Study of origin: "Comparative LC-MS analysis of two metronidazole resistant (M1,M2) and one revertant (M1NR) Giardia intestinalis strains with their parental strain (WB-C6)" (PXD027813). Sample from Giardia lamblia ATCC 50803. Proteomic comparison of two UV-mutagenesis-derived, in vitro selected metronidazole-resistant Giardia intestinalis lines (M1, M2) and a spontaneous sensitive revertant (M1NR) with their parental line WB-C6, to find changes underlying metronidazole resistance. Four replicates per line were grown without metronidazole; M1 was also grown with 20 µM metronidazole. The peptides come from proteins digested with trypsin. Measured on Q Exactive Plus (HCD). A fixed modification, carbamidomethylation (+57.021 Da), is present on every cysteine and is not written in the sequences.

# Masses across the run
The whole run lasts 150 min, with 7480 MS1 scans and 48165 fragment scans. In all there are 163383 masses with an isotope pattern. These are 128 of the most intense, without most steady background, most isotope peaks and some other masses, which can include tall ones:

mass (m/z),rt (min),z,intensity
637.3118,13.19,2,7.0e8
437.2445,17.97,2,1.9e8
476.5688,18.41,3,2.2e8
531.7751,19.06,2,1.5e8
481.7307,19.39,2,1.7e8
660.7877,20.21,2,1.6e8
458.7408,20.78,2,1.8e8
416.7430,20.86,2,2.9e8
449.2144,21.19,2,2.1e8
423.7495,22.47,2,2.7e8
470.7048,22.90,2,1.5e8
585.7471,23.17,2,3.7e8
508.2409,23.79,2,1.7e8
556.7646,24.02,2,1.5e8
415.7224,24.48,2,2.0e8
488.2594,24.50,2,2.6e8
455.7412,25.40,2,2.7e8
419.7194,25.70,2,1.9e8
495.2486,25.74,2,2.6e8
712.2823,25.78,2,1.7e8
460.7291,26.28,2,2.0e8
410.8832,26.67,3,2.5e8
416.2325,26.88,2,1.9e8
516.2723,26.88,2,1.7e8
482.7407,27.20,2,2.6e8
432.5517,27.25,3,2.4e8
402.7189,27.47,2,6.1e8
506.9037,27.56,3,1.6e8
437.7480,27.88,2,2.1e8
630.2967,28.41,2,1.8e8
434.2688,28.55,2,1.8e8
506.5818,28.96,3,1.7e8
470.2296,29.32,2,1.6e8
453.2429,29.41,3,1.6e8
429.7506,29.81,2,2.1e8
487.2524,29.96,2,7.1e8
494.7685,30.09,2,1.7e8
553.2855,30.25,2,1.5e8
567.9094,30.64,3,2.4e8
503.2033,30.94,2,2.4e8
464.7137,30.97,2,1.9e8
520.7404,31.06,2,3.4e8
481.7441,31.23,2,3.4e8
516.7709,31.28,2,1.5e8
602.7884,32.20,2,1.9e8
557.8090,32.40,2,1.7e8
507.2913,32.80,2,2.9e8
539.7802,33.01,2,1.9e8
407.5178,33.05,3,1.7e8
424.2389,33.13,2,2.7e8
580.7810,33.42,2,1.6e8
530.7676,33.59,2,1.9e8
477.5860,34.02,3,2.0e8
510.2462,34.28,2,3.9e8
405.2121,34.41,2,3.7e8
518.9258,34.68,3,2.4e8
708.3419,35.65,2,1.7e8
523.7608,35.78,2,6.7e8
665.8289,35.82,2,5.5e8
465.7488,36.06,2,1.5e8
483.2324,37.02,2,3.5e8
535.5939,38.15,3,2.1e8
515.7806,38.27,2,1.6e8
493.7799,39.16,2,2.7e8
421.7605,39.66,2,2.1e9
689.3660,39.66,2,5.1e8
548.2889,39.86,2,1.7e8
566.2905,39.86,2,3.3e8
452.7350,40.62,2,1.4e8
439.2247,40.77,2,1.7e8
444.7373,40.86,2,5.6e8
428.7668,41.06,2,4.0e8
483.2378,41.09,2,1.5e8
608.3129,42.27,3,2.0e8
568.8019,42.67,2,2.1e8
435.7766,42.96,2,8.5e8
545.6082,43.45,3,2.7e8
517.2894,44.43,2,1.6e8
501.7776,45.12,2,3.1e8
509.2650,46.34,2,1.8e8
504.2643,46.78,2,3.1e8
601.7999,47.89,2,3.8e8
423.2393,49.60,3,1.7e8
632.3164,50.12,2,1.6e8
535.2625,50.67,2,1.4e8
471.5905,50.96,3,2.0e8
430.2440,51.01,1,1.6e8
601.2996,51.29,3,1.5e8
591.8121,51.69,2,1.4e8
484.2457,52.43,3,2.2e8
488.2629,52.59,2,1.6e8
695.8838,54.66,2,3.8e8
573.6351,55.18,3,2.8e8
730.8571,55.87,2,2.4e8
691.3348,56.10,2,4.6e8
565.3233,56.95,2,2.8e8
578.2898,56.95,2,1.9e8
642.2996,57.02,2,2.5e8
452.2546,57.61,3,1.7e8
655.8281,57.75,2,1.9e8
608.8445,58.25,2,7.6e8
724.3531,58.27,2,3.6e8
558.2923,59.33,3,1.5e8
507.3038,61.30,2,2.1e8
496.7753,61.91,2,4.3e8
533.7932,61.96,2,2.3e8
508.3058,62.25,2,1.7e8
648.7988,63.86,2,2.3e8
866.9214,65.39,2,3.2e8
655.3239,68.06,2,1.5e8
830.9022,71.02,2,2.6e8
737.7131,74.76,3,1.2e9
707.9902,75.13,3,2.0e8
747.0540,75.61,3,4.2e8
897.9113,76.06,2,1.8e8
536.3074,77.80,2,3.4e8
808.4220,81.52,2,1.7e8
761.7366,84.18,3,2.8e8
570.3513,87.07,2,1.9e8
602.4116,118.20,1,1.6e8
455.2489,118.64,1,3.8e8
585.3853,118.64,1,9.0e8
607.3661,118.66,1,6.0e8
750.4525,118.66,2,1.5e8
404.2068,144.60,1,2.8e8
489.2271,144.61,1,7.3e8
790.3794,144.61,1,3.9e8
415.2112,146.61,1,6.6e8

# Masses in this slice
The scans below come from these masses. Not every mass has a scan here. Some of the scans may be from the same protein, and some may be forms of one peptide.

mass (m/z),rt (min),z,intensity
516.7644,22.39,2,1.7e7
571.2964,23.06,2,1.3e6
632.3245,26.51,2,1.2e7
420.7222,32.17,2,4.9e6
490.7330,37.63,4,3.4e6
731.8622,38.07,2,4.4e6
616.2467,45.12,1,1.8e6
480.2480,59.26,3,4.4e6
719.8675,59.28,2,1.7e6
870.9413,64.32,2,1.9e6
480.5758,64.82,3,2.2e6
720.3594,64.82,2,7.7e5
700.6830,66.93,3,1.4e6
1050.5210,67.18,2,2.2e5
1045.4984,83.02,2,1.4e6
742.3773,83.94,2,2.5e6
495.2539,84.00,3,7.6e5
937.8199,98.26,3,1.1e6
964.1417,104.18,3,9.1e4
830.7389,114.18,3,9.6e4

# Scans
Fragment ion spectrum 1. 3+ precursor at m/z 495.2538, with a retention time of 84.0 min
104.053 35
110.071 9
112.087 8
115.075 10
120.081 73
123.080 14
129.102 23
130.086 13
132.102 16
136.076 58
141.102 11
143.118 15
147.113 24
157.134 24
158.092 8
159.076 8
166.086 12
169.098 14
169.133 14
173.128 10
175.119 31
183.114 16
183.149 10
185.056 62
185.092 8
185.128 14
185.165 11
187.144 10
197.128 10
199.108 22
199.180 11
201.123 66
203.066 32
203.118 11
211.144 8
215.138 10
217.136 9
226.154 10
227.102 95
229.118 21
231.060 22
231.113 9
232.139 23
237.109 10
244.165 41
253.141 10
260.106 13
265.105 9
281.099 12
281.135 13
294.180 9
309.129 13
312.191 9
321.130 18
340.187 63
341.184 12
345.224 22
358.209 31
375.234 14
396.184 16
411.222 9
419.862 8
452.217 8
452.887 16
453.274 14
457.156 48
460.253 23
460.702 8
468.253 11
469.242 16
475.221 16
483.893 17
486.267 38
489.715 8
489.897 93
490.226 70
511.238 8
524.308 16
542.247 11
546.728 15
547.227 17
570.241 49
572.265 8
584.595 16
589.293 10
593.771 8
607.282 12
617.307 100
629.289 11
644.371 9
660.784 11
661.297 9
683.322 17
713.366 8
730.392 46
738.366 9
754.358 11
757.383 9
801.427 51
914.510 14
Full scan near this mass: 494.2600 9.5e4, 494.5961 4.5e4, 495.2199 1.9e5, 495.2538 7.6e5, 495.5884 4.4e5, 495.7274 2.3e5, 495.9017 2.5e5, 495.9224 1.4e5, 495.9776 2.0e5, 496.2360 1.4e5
Peptide call: DDPEIIALMQNPK [99%]
Source protein: Small glutamine-rich tetratricopeptide repeat-containing protein (GL50803_007287, A8BAM0)
Labelled peaks: y5 at 617.307, int. PEI at 340.187, y7 at 801.427, b5 at 570.241, b4 at 457.156, y6 at 730.392, y2 at 244.165, y4 at 486.267, immonium M at 104.053, a2 at 203.066, y3 at 358.209, y1 at 147.113, y1-H2O at 129.102, b2 at 231.060, b6 at 683.322, y4-NH3 at 469.242, int. PEIIA at 524.308, y8 at 914.510, y1-NH3 at 130.086, y3-NH3 at 341.184, b7 at 754.358, y4-H2O at 468.253, a5 at 542.247, y2-H2O at 226.154, y6-NH3 at 713.366

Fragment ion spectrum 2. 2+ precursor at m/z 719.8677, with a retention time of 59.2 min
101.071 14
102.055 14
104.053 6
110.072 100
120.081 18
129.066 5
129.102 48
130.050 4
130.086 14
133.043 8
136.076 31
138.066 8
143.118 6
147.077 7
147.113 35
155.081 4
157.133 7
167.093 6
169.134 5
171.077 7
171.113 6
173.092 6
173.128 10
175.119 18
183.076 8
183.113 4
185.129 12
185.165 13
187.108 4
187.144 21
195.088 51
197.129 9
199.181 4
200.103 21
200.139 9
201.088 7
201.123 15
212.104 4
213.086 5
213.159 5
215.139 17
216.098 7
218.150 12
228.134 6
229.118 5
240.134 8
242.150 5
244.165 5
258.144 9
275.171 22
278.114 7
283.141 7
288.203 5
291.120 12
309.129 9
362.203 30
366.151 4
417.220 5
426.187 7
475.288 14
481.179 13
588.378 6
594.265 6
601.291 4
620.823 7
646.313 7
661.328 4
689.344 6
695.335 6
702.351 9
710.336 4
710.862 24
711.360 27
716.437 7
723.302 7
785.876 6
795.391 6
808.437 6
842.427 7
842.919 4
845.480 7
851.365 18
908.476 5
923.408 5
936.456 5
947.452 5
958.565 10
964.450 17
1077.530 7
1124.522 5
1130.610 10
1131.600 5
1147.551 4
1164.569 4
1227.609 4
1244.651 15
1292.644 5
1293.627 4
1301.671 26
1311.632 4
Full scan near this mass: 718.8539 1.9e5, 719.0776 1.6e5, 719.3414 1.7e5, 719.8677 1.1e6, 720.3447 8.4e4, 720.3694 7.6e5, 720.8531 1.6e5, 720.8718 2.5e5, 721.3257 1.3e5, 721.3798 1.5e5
Peptide call: HGNGDLEQILSGAK [99%]
Source protein: Small glutamine-rich tetratricopeptide repeat-containing protein (GL50803_007287, A8BAM0)
Labelled peaks: immonium H at 110.072, b2 at 195.088, y1-H2O at 129.102, y1 at 147.113, y4 at 362.203, parent-NH3(2+) at 711.360, y13 at 1301.671, parent-H2O(2+) at 710.862, y3 at 275.171, b8 at 851.365, b9 at 964.450, y2-NH3 at 201.123, y12 at 1244.651, y5 at 475.288, immonium E at 102.055, immonium Q at 101.071, y1-NH3 at 130.086, b5 at 481.179, y2 at 218.150, b3-H2O at 291.120, y9 at 958.565, y11 at 1130.610, b3 at 309.129, y3-NH3 at 258.144, y2-H2O at 200.139, int. SGA at 216.098, b8(2+) at 426.187, b7 at 723.302, y8 at 845.480, b10 at 1077.530, y7 at 716.437, a2 at 167.093, y6 at 588.378, b6 at 594.265, int. GA at 129.066, a9 at 936.456, int. DL at 229.118, int. QI at 242.150, b11-NH3 at 1147.551, b4 at 366.151, b11 at 1164.569, y12-NH3 at 1227.609

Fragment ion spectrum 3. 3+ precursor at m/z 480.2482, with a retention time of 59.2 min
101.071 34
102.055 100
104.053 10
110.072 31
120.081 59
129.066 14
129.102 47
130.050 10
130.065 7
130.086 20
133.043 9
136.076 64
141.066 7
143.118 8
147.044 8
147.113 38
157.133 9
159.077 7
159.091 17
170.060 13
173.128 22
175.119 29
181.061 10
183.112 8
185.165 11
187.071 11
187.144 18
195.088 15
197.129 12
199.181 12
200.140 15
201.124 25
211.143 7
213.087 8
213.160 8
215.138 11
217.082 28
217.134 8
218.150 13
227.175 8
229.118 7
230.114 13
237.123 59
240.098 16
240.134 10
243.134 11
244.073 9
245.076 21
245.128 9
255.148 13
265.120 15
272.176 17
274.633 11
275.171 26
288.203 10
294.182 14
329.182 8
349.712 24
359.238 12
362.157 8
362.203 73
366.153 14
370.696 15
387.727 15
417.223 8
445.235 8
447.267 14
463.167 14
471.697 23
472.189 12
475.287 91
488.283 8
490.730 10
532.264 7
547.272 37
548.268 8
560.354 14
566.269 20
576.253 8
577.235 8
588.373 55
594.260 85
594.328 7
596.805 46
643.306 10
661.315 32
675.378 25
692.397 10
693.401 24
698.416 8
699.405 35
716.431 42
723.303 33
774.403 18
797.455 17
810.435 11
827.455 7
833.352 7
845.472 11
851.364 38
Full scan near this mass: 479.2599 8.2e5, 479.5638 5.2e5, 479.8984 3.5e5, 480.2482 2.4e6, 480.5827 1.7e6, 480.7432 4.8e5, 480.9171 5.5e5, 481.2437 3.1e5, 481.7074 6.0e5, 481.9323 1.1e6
Same neutral mass as scan 2, at another charge and at about the same time. The peaks in common include scan 2's y1, y2, y3, y4, y5, y6, y7 and y8.
Peptide call: HGNGDLEQILSGAK [99%]
Source protein: Small glutamine-rich tetratricopeptide repeat-containing protein (GL50803_007287, A8BAM0)
Labelled peaks: immonium E at 102.055, y5 at 475.287, b6 at 594.260, y4 at 362.203, y6 at 588.373, y1-H2O at 129.102, y7 at 716.431, y1 at 147.113, b8 at 851.364, y7-NH3 at 699.405, immonium Q at 101.071, b7 at 723.303, immonium H at 110.072, y3 at 275.171, y2-NH3 at 201.124, y7-H2O(2+) at 349.712, y1-NH3 at 130.086, a6 at 566.269, y2-H2O at 200.140, b2 at 195.088, b5-H2O at 463.167, b4 at 366.153, y2 at 218.150, y8 at 845.472, b7(2+) at 362.157, b6-NH3 at 577.235, b6-H2O at 576.253, int. LSGA at 329.182, y7-H2O at 698.416, y8-H2O at 827.455, b8-H2O at 833.352

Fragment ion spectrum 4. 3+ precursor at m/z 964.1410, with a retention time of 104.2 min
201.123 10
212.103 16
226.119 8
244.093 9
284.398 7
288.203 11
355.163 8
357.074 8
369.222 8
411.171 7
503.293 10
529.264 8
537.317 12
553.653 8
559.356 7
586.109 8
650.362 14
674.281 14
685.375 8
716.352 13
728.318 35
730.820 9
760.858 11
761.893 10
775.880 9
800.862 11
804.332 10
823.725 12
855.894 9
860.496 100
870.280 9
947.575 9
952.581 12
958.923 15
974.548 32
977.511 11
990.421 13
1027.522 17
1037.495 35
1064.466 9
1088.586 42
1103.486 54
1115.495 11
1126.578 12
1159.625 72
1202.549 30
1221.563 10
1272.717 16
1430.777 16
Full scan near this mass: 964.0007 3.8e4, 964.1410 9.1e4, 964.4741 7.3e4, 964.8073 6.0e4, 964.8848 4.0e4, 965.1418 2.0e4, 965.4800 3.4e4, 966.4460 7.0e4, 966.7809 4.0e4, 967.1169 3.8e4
Peptide call: VSEGRPEQAT[Phospho]PDLSALANNPLFSQLR [60%] / VS[Phospho]EGRPEQATPDLSALANNPLFSQLR [15%]
Source protein: Small glutamine-rich tetratricopeptide repeat-containing protein (GL50803_007287, A8BAM0), if the peptide is right
Labelled peaks (first sequence): y7 at 860.496, y10 at 1159.625, y9 at 1088.586, b10-H3PO4 at 1037.495, y8 at 974.548, y11 at 1272.717, int. NP at 212.103, y13 at 1430.777, y5 at 650.362, b12(2+) at 674.281, b15-H2O(2+) at 800.862, b15-H3PO4(2+) at 760.858, y2 at 288.203, int. LS at 201.123, y4 at 503.293, b13(2+) at 730.820, b5 at 529.264, b4-H2O at 355.163

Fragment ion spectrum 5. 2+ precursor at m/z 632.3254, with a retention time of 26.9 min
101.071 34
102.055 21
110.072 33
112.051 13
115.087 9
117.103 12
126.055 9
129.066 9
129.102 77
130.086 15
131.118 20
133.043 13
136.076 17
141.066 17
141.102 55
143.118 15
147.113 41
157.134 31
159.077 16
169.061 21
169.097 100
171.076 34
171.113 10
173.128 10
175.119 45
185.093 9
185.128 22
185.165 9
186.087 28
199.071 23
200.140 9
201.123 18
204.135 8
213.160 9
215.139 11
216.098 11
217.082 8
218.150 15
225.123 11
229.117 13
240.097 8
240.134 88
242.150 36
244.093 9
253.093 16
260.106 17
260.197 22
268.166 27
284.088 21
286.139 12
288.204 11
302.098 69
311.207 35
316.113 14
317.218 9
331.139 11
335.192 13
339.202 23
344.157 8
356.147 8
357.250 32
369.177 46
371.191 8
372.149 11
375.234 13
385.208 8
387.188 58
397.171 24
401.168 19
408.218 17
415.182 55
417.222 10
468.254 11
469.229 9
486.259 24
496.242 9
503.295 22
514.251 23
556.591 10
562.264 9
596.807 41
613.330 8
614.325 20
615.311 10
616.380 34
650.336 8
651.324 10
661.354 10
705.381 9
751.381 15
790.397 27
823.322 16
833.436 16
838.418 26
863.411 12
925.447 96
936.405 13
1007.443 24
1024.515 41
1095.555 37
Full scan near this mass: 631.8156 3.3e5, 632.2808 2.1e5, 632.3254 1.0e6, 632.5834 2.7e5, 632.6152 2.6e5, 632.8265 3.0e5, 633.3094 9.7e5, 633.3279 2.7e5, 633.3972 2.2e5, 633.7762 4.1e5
Peptide call: APAVSSTSSSELK [99%]
Source protein: Small glutamine-rich tetratricopeptide repeat-containing protein (GL50803_007287, A8BAM0)
Labelled peaks: b2 at 169.097, y9 at 925.447, b3 at 240.134, y1-H2O at 129.102, a2 at 141.102, y12(2+) at 596.807, y1 at 147.113, y10 at 1024.515, y11 at 1095.555, a4 at 311.207, int. PAV at 268.166, y8 at 838.418, b4 at 339.202, y2 at 260.197, immonium E at 102.055, y1-NH3 at 130.086, y7 at 751.381, y6 at 650.336

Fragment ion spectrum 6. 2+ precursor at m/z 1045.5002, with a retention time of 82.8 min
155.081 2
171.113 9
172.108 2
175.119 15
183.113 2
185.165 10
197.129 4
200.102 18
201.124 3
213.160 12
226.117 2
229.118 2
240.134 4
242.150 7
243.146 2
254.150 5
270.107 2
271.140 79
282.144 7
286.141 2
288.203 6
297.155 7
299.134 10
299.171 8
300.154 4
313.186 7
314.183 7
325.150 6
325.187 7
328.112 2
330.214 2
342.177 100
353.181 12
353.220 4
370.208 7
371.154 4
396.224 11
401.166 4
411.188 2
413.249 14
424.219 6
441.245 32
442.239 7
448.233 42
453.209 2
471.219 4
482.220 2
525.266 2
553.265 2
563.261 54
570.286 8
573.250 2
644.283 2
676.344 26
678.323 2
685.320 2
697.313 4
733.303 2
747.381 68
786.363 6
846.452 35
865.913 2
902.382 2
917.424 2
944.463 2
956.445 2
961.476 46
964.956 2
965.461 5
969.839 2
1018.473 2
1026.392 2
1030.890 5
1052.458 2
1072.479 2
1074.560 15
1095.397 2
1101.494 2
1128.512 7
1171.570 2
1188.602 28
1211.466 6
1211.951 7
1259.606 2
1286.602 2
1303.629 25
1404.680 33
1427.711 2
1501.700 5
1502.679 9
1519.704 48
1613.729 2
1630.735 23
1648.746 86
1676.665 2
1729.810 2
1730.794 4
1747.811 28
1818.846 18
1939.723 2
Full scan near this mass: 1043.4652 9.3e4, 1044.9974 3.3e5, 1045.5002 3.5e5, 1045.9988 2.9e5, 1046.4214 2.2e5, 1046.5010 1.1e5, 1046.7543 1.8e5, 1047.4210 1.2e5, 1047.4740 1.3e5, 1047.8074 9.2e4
Peptide call: AAQAVEDTDNLDVAIDCLR as its M+1 isotope [99%]
Source protein: Small glutamine-rich tetratricopeptide repeat-containing protein (GL50803_007287, A8BAM0)
Labelled peaks: b4 at 342.177, y14 at 1648.746, b3 at 271.140, y6 at 747.381, y4 at 563.261, y13 at 1519.704, y8 at 961.476, y3 at 448.233, y7 at 846.452, y12 at 1404.680, b5 at 441.245, y15 at 1747.811, y10 at 1188.602, y5 at 676.344, y11 at 1303.629, y14-H2O at 1630.735, int. AQ at 200.102, y16 at 1818.846, y1 at 175.119, y9 at 1074.560, a5 at 413.249, y13-NH3 at 1502.679, int. AV at 171.113, b6 at 570.286, int. QAV at 299.171, int. AVE-H2O at 282.144, b11 at 1128.512, int. AQAV at 370.208, a4 at 314.183, b4-NH3 at 325.150, b5-NH3 at 424.219, y2 at 288.203, b8 at 786.363, y13-H2O at 1501.700, y17-H2O(2+) 13C at 965.461, y15-NH3 at 1730.794, int. AVE at 300.154, int. VE-CO at 201.124, y17-H2O(2+) at 964.956, a3 at 243.146, y10-NH3 at 1171.570, b7 at 685.320, y11-NH3 at 1286.602, int. AQ-CO at 172.108, int. VE at 229.118, int. DVA at 286.141, y15-H2O at 1729.810, b6-NH3 at 553.265

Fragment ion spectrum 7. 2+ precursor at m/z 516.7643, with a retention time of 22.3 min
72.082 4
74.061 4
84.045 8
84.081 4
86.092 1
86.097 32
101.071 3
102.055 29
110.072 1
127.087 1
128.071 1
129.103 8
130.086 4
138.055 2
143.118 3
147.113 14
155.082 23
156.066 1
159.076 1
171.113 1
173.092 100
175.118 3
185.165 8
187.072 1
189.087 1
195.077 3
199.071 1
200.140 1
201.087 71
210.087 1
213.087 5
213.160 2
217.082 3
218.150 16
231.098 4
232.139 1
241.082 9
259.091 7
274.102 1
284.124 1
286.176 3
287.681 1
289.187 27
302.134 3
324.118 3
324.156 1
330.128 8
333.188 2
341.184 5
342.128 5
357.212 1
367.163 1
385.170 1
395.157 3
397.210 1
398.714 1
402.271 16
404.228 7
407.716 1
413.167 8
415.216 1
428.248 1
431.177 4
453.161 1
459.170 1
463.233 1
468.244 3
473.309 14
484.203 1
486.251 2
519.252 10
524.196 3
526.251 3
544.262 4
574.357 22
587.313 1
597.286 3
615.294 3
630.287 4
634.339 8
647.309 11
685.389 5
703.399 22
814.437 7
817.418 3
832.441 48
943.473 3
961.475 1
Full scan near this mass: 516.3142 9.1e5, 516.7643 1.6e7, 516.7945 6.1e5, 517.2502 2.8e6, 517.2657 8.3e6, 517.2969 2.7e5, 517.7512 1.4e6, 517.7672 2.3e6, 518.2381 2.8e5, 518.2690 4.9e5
Peptide call: AEEETALAAK [99%]
Source protein: Small glutamine-rich tetratricopeptide repeat-containing protein (GL50803_007287, A8BAM0)
Labelled peaks: a2 at 173.092, b2 at 201.087, y8 at 832.441, immonium L/I at 86.097, immonium E at 102.055, y3 at 289.187, y6 at 574.357, y7 at 703.399, y2 at 218.150, y4 at 402.271, y1 at 147.113, y5 at 473.309, int. EE-H2O at 241.082, immonium E-H2O at 84.045, b3 at 330.128, y1-H2O at 129.103, y8-H2O at 814.437, int. EE at 259.091, y7-H2O at 685.389, int. ET-H2O at 213.087, immonium K-NH3 at 84.081, int. ET at 231.098, y1-NH3 at 130.086, a4 at 431.177, immonium T at 74.061, int. TAL at 286.176, y9-H2O at 943.473, a3 at 302.134, int. TALA at 357.212, y8-H2O(2+) at 407.716, y2-H2O at 200.140, y9 at 961.475, b4 at 459.170, int. ETAL at 415.216, y6(2+) at 287.681

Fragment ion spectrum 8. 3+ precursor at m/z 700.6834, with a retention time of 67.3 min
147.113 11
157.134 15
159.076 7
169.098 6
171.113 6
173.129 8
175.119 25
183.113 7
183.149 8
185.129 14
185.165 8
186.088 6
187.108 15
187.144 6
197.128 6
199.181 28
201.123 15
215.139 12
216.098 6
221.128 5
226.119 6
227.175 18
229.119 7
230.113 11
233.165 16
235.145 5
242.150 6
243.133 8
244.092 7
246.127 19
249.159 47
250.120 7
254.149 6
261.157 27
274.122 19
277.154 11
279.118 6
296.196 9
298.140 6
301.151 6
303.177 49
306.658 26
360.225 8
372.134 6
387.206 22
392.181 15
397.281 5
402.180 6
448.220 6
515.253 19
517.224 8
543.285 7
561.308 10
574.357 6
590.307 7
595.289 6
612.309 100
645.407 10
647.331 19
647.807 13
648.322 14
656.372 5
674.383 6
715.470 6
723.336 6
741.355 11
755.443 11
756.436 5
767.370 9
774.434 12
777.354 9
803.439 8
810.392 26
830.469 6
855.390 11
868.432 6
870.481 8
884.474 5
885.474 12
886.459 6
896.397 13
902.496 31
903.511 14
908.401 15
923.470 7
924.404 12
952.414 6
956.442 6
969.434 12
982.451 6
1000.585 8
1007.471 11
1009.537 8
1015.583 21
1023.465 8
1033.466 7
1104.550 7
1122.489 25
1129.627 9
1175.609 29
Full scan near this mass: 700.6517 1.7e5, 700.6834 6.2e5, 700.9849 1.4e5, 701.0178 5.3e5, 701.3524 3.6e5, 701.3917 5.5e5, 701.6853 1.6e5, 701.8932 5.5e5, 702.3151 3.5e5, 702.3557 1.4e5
Peptide call: LFTQAIEVSAANNEPPDQR [99%]
Source protein: Small glutamine-rich tetratricopeptide repeat-containing protein (GL50803_007287, A8BAM0)
Labelled peaks: y5 at 612.309, y2 at 303.177, b8 at 902.496, b2 at 261.157, y5(2+) at 306.658, y1 at 175.119, y4 at 515.253, a2 at 233.165, b8-NH3 at 885.474, y8 at 969.434, y7 at 855.390, int. SAA at 230.113, y6 at 741.355, b5 at 561.308, y9-NH3 at 1023.465, b7 at 803.439, b5-H2O at 543.285, b6 at 674.383, y8-NH3 at 952.414, y5-NH3 at 595.289, int. TQA at 301.151, y5-NH3(2+) at 298.140, y6-H2O at 723.336, int. FTQA at 448.220, b6-H2O at 656.372, b8-H2O at 884.474
Likely also present: ILCIQEATLVNK [z=2] - y1 at 147.113, b2 at 227.175, y3 at 360.225, b3 at 387.206, y5 at 574.357, y7 at 774.434, y10 at 1175.609

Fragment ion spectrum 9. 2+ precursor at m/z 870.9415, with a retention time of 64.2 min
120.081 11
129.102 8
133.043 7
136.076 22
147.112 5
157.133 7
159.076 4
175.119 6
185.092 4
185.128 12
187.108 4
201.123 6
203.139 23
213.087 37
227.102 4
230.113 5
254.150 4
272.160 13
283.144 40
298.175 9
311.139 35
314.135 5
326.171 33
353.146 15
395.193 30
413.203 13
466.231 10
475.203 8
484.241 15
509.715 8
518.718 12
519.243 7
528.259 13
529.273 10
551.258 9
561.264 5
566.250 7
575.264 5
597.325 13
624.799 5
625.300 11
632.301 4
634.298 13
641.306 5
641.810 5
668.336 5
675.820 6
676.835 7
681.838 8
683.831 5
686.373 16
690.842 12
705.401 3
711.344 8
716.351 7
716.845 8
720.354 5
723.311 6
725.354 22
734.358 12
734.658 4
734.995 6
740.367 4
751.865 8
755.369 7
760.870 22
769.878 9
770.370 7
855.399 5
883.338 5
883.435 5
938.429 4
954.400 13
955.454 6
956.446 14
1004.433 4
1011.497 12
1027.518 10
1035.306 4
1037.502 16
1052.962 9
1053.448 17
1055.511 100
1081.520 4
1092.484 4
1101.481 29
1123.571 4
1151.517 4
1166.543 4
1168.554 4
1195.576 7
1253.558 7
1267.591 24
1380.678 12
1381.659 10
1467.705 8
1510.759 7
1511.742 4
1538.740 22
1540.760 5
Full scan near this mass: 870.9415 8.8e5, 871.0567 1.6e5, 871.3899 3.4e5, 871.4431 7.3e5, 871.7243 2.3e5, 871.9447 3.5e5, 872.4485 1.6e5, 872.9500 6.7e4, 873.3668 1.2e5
Peptide call: VSEGRPEQATPDLSALA [99%]
Source protein: Small glutamine-rich tetratricopeptide repeat-containing protein (GL50803_007287, A8BAM0)
Labelled peaks: b10 at 1055.511, int. PDL at 326.171, b12 at 1267.591, y2 at 203.139, b15-H2O(2+) at 760.870, b14-H2O(2+) at 725.354, b15 at 1538.740, b10-H2O at 1037.502, y7 at 686.373, int. PDLSA at 484.241, int. PDLSAL at 597.325, b10(2+) at 528.259, b12(2+) at 634.298, int. PDLS at 413.203, int. LSA at 272.160, b13(2+) at 690.842, b14(2+) at 734.358, y2-H2O at 185.128, b13 at 1380.678, b12-H2O(2+) at 625.300, b5 at 529.273, a10 at 1027.518, b15(2+) at 769.878, b14 at 1467.705, b13-H2O(2+) at 681.838, y12-NH3 at 1195.576, a15 at 1510.759, b7 at 755.369, b8 at 883.435, int. TPD at 314.135, int. LSA-H2O at 254.150, b2 at 187.108

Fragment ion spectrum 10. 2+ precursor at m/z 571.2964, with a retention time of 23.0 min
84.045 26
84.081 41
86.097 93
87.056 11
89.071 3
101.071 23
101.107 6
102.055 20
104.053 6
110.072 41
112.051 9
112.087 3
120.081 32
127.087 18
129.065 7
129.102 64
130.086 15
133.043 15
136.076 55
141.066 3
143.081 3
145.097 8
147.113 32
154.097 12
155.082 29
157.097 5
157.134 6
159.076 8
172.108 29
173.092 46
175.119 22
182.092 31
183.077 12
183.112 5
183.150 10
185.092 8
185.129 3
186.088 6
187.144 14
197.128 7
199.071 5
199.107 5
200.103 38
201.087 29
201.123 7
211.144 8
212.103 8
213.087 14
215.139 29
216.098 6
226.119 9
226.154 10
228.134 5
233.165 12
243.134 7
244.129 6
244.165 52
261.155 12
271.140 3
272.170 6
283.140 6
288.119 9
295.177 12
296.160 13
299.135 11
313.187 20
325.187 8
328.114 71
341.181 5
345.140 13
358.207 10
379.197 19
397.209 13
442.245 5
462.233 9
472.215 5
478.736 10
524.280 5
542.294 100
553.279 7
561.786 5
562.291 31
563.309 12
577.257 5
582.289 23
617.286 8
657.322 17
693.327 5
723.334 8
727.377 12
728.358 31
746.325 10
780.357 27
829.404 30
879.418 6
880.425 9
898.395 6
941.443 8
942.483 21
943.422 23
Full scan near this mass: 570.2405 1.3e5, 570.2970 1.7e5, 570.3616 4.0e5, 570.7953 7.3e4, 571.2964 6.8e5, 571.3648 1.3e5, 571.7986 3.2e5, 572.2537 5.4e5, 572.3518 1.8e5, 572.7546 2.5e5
Peptide call: QALTADPSNPK [99%]
Source protein: Small glutamine-rich tetratricopeptide repeat-containing protein (GL50803_007287, A8BAM0)
Labelled peaks: y5 at 542.294, immonium L/I at 86.097, y1-H2O at 129.102, y2 at 244.165, immonium K-NH3 at 84.081, b2 at 200.103, y1 at 147.113, y7 at 728.358, b2-H2O at 182.092, parent-H2O(2+) at 562.291, y8 at 829.404, a2 at 172.108, immonium Q-NH3 at 84.045, b6-H2O at 582.289, a1 at 101.071, y9 at 942.483, b3 at 313.187, y6 at 657.322, y1-NH3 at 130.086, b3-NH3 at 296.160, b4-NH3 at 397.209, b3-H2O at 295.177, b2-NH3 at 183.077, int. PSN at 299.135, immonium N at 87.056, y3 at 358.207, y2-H2O at 226.154, int. TAD at 288.119, immonium K at 101.107, y5-H2O at 524.280, y3-NH3 at 341.181

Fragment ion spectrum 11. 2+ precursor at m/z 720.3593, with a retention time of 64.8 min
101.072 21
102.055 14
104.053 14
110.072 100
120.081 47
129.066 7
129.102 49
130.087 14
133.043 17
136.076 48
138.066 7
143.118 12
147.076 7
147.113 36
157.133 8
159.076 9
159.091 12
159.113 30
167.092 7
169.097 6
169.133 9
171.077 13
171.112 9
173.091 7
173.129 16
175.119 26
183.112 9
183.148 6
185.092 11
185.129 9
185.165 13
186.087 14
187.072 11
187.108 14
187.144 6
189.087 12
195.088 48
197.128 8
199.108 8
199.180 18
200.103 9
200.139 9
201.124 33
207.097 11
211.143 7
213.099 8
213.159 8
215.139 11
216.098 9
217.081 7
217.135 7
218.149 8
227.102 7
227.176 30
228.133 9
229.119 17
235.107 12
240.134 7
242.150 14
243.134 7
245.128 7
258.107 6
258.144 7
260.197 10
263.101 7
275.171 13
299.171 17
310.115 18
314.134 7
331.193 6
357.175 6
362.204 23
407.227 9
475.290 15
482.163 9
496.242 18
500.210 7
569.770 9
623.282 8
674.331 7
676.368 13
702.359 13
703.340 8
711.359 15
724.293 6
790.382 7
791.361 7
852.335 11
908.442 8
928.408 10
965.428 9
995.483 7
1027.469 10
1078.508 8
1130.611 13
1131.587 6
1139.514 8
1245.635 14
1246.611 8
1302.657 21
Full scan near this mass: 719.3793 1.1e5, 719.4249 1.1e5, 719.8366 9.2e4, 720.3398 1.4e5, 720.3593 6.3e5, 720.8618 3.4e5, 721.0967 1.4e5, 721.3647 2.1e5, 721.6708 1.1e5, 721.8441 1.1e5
Compared with scan 3, the neutral mass is about 0.98 Da heavier. Recurring here: scan 3's b2, y1, y2, y3, y4 and y5. Shifted by that mass: scan 3's b7 to 724.293, b8 to 852.335.
Peptide call: HGN[Deamidated]GDLEQILSGAK [99%]
Source protein: Small glutamine-rich tetratricopeptide repeat-containing protein (GL50803_007287, A8BAM0)
Labelled peaks: immonium H at 110.072, y1-H2O at 129.102, b2 at 195.088, y1 at 147.113, y2-NH3 at 201.124, y4 at 362.204, y13 at 1302.657, immonium Q at 101.072, b3 at 310.115, parent-H2O(2+) at 711.359, y5 at 475.290, y12 at 1245.635, immonium E at 102.055, y1-NH3 at 130.087, y3 at 275.171, y11 at 1130.611, b8 at 852.335, int. SGA at 216.098, b9 at 965.428, b5 at 482.163, y2-H2O at 200.139, b10 at 1078.508, y2 at 218.149, a2 at 167.092, y3-NH3 at 258.144, b7 at 724.293

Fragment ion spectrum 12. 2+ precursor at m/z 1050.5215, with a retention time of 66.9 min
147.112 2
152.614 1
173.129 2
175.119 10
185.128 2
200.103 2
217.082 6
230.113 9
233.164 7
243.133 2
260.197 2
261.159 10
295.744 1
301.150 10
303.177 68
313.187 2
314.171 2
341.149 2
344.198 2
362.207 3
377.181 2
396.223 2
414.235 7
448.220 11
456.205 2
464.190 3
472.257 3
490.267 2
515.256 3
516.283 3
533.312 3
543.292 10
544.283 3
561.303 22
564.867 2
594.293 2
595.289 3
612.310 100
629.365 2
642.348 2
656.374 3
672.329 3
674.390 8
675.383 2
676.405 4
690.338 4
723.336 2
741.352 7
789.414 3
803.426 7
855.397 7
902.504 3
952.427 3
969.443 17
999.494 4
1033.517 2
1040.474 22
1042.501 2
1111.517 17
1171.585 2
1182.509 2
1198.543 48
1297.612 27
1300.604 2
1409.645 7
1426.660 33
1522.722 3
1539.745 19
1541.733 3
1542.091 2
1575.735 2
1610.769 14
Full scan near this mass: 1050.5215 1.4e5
Same neutral mass as scan 8, in a different charge state and at about the same time. Recurring here: scan 8's b8, y1, y2, y4, y5, y6, y7 and y8.
Peptide call: LFTQAIEVSAANNEPPDQR [99%]
Source protein: Small glutamine-rich tetratricopeptide repeat-containing protein (GL50803_007287, A8BAM0)
Labelled peaks: y5 at 612.310, y2 at 303.177, y11 at 1198.543, y13 at 1426.660, y12 at 1297.612, y9 at 1040.474, b5 at 561.303, y14 at 1539.745, y8 at 969.443, y10 at 1111.517, y15 at 1610.769, int. FTQA at 448.220, y1 at 175.119, int. TQA at 301.150, b5-H2O at 543.292, b2 at 261.159, int. TQ at 230.113, b6 at 674.390, a2 at 233.164, y7 at 855.397, b7 at 803.426, y6 at 741.352, int. TQAI at 414.235, b8 at 902.504, b6-H2O at 656.374, y4 at 515.256, b3 at 362.207, y14-NH3 at 1522.722, y5-NH3 at 595.289, b4-H2O at 472.257, int. QAI at 313.187, y5-H2O at 594.293, b4 at 490.267, b3-H2O at 344.198, int. AI at 185.128, y6-H2O at 723.336, int. FTQ at 377.181, int. IE at 243.133, int. AIE at 314.171, int. QA at 200.103

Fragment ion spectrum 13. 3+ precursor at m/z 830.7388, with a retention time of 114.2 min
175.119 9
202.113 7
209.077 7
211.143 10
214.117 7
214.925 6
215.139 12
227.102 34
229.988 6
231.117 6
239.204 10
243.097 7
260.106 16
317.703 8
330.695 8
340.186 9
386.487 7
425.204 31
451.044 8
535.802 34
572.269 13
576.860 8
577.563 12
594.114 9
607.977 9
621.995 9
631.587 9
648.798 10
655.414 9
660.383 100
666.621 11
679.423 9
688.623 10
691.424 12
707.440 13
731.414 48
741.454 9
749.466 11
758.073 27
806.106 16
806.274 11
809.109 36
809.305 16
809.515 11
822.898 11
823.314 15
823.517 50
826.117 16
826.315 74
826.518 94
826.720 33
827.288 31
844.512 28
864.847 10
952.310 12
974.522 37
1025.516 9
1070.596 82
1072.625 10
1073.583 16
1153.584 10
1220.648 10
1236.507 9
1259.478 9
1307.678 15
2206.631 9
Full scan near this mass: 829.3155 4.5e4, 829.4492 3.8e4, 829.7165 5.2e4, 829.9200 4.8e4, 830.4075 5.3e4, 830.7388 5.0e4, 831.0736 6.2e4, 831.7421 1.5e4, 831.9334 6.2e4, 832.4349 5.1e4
Peptide call: VNSNPMAIMGAMSDPELAPIFQR as its M+1 isotope [90%]
Source protein: Small glutamine-rich tetratricopeptide repeat-containing protein (GL50803_007287, A8BAM0)
Labelled peaks: y5 at 660.383, y9 at 1070.596, y6 at 731.414, y9(2+) at 535.802, y7 at 844.512, int. MGA at 260.106, y15-H2O(2+) at 822.898, int. PEL at 340.186, y1 at 175.119, y5(2+) at 330.695, b2 at 214.117

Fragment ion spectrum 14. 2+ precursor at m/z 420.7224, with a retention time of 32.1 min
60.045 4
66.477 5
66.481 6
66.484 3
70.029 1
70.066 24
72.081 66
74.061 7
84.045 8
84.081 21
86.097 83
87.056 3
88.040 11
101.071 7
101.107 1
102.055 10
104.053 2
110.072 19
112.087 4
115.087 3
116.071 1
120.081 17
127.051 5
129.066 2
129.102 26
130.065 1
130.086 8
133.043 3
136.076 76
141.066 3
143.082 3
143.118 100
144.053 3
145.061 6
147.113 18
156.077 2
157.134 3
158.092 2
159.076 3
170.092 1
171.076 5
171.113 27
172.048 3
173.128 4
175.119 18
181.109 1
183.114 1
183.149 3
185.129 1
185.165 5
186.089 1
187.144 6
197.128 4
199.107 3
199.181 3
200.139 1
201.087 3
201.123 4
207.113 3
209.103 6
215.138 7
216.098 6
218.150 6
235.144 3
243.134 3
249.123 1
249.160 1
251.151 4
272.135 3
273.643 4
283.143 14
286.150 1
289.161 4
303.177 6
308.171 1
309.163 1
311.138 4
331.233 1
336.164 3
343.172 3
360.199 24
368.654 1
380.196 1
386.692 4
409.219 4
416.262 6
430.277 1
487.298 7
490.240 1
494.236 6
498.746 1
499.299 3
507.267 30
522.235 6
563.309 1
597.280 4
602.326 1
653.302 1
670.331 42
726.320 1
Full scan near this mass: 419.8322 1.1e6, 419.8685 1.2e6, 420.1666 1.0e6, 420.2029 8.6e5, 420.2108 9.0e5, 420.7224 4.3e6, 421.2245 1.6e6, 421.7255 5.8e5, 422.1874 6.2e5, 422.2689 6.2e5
Peptide call: AVYFANR [99%]
Source protein: Small glutamine-rich tetratricopeptide repeat-containing protein (GL50803_007287, A8BAM0)
Labelled peaks: a2 at 143.118, immonium Y at 136.076, immonium V at 72.081, y5 at 670.331, y4 at 507.267, b2 at 171.113, y3 at 360.199, y1 at 175.119, immonium F at 120.081, int. YF-CO at 283.143, y2 at 289.161, immonium R-NH3 at 112.087, int. YF at 311.138, immonium N at 87.056, y3-NH3 at 343.172, y2-NH3 at 272.135, y1-NH3 at 158.092, int. AN at 186.089, y4-NH3 at 490.240, y5-NH3 at 653.302

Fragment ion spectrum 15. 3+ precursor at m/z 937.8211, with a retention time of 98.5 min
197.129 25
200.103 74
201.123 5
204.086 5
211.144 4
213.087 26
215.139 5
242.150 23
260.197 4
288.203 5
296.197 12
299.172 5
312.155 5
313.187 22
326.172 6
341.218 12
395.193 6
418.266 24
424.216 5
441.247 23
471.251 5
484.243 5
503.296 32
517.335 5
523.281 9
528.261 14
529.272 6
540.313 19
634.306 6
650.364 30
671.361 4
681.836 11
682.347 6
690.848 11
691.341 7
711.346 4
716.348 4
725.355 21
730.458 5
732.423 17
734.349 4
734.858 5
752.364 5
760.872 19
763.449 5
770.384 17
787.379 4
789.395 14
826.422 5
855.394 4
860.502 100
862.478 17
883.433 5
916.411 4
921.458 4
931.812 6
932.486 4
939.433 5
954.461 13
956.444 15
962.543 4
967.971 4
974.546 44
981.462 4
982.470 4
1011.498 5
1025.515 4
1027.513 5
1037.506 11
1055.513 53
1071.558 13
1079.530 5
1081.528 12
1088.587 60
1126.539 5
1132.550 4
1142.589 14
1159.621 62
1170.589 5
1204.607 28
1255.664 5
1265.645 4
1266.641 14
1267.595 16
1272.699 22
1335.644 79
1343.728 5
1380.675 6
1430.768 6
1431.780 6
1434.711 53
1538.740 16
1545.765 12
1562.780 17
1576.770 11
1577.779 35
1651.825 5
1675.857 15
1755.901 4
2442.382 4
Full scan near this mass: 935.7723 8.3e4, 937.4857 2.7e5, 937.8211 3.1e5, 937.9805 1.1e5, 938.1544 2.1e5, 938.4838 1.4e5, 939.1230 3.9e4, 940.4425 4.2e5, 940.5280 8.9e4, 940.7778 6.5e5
Peptide call: VSEGRPEQATPDLSALANNPLFSQLR as its M+1 isotope [99%]
Source protein: Small glutamine-rich tetratricopeptide repeat-containing protein (GL50803_007287, A8BAM0)
Labelled peaks: y7 at 860.502, int. QA at 200.103, y10 at 1159.621, y9 at 1088.587, b10 at 1055.513, y8 at 974.546, y4 at 503.296, y5 at 650.364, int. PD at 213.087, int. QL at 242.150, y11 at 1272.699, b14-H2O(2+) at 725.355, b15-H2O(2+) at 760.872, b15 at 1538.740, b12 at 1267.595, b10(2+) at 528.261, y10-NH3 at 1142.589, y9-NH3 at 1071.558, b9 at 954.461, b10-H2O at 1037.506, b13(2+) at 690.848, b13-H2O(2+) at 681.836, int. PDL at 326.172, y13 13C at 1431.780, y13 at 1430.768, b12(2+) at 634.306, b5 at 529.272, parent-NH3(3+) at 931.812, b13 at 1380.675, int. LS at 201.123, b16 at 1651.825, y11-NH3 at 1255.664, y12 at 1343.728, y6 at 763.449, b8 at 883.433, int. LAN at 299.172, b16(2+) at 826.422, y2 at 288.203, int. PDLSA at 484.243, a10 at 1027.513, b14(2+) at 734.349, int. PL at 211.144

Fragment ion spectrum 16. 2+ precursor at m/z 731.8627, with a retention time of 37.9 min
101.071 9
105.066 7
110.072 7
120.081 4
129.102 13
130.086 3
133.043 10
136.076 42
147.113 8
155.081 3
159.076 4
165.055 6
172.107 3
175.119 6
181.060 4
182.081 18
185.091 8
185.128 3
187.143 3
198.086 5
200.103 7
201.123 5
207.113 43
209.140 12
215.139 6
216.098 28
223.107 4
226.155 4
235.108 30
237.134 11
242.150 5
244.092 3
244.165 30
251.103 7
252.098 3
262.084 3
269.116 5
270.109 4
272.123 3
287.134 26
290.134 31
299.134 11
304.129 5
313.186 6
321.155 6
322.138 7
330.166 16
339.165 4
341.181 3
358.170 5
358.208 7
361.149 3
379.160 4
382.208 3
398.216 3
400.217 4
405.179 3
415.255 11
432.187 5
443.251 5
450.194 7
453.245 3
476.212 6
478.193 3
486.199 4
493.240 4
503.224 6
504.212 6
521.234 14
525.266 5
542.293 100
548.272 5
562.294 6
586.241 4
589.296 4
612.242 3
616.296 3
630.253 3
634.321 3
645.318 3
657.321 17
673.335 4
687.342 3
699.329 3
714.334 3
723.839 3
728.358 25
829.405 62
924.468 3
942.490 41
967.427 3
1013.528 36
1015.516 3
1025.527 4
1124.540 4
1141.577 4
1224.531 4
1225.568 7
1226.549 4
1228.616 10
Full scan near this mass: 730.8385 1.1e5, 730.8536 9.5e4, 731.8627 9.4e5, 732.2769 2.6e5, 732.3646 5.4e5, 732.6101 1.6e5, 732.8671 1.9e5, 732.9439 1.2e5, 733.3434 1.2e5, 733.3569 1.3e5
Against scan 10, this peptide measures about 321.13 Da heavier. Shared peaks include that scan's y1, y2, y3, y5, y6, y7, y8 and y9. Shifted by that mass: that scan's b2 to 521.234 (b5 here), b3 to 634.321 (b6 here).
Peptide call: AYSQALTADPSNPK [99%]
Source protein: Small glutamine-rich tetratricopeptide repeat-containing protein (GL50803_007287, A8BAM0)
Labelled peaks: y5 at 542.293, y8 at 829.405, a2 at 207.113, immonium Y at 136.076, y9 at 942.490, y10 at 1013.528, b2 at 235.108, y2 at 244.165, int. SQ at 216.098, int. SQA at 287.134, y7 at 728.358, y6 at 657.321, b5 at 521.234, y1-H2O at 129.102, int. PSN at 299.134, y12 at 1228.616, immonium Q at 101.071, y1 at 147.113, int. PS at 185.091, b3 at 322.138, b4 at 450.194, int. YS at 251.103, int. QA at 200.103, y3 at 358.208, int. QAL at 313.186, b5-H2O at 503.224, b5-NH3 at 504.212, y11-H2O(2+) at 562.294, int. LT at 215.139, b3-H2O at 304.129, b4-H2O at 432.187, int. SQ-H2O at 198.086, y5-NH3 at 525.266, int. YSQ at 379.160, a5 at 493.240, y2-H2O at 226.155, int. YS-CO at 223.107, y11 at 1141.577, int. SQAL at 400.217, int. YSQ-H2O at 361.149, y1-NH3 at 130.086, int. AL at 185.128, y13-H2O(2+) at 687.342, int. LT-CO at 187.143, y3-NH3 at 341.181, b6 at 634.321, int. QA-CO at 172.107

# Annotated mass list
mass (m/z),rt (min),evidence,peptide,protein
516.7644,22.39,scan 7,AEEETALAAK,Small glutamine-rich tetratricopeptide repeat-containing protein (A8BAM0)
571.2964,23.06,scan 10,QALTADPSNPK,Small glutamine-rich tetratricopeptide repeat-containing protein (A8BAM0)
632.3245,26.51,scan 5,APAVSSTSSSELK,Small glutamine-rich tetratricopeptide repeat-containing protein (A8BAM0)
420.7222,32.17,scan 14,AVYFANR,Small glutamine-rich tetratricopeptide repeat-containing protein (A8BAM0)
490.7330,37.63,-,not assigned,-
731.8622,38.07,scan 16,AYSQALTADPSNPK,Small glutamine-rich tetratricopeptide repeat-containing protein (A8BAM0)
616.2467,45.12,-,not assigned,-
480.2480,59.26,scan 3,HGNGDLEQILSGAK,Small glutamine-rich tetratricopeptide repeat-containing protein (A8BAM0)
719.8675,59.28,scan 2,HGNGDLEQILSGAK,Small glutamine-rich tetratricopeptide repeat-containing protein (A8BAM0)
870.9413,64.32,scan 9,VSEGRPEQATPDLSALA,Small glutamine-rich tetratricopeptide repeat-containing protein (A8BAM0)
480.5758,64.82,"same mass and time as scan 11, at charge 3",HGN[Deamidated]GDLEQILSGAK,Small glutamine-rich tetratricopeptide repeat-containing protein (A8BAM0)
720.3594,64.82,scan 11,HGN[Deamidated]GDLEQILSGAK,Small glutamine-rich tetratricopeptide repeat-containing protein (A8BAM0)
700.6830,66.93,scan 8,LFTQAIEVSAANNEPPDQR,Small glutamine-rich tetratricopeptide repeat-containing protein (A8BAM0)
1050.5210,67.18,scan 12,LFTQAIEVSAANNEPPDQR,Small glutamine-rich tetratricopeptide repeat-containing protein (A8BAM0)
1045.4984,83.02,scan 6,AAQAVEDTDNLDVAIDCLR as its M+1 isotope,Small glutamine-rich tetratricopeptide repeat-containing protein (A8BAM0)
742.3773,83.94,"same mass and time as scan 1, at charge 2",DDPEIIALMQNPK,Small glutamine-rich tetratricopeptide repeat-containing protein (A8BAM0)
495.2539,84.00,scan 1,DDPEIIALMQNPK,Small glutamine-rich tetratricopeptide repeat-containing protein (A8BAM0)
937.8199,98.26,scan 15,VSEGRPEQATPDLSALANNPLFSQLR as its M+1 isotope,Small glutamine-rich tetratricopeptide repeat-containing protein (A8BAM0)
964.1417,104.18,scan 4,VSEGRPEQAT[Phospho]PDLSALANNPLFSQLR (uncertain),"Small glutamine-rich tetratricopeptide repeat-containing protein (A8BAM0), if the peptide is right"
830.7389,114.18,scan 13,VNSNPMAIMGAMSDPELAPIFQR as its M+1 isotope,Small glutamine-rich tetratricopeptide repeat-containing protein (A8BAM0)

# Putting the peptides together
- Scans 1, 2, 3, 5, 6, 7, 8, 9, 10, 11, 12, 13, 14, 15 and 16: 12 peptides of Small glutamine-rich tetratricopeptide repeat-containing protein (GL50803_007287, A8BAM0). These scans cover residues 20-38, 48-74, 92-117, 126-135, 170-183, 191-229 and 237-259 of its 293 residues. Scan 4 may belong here too.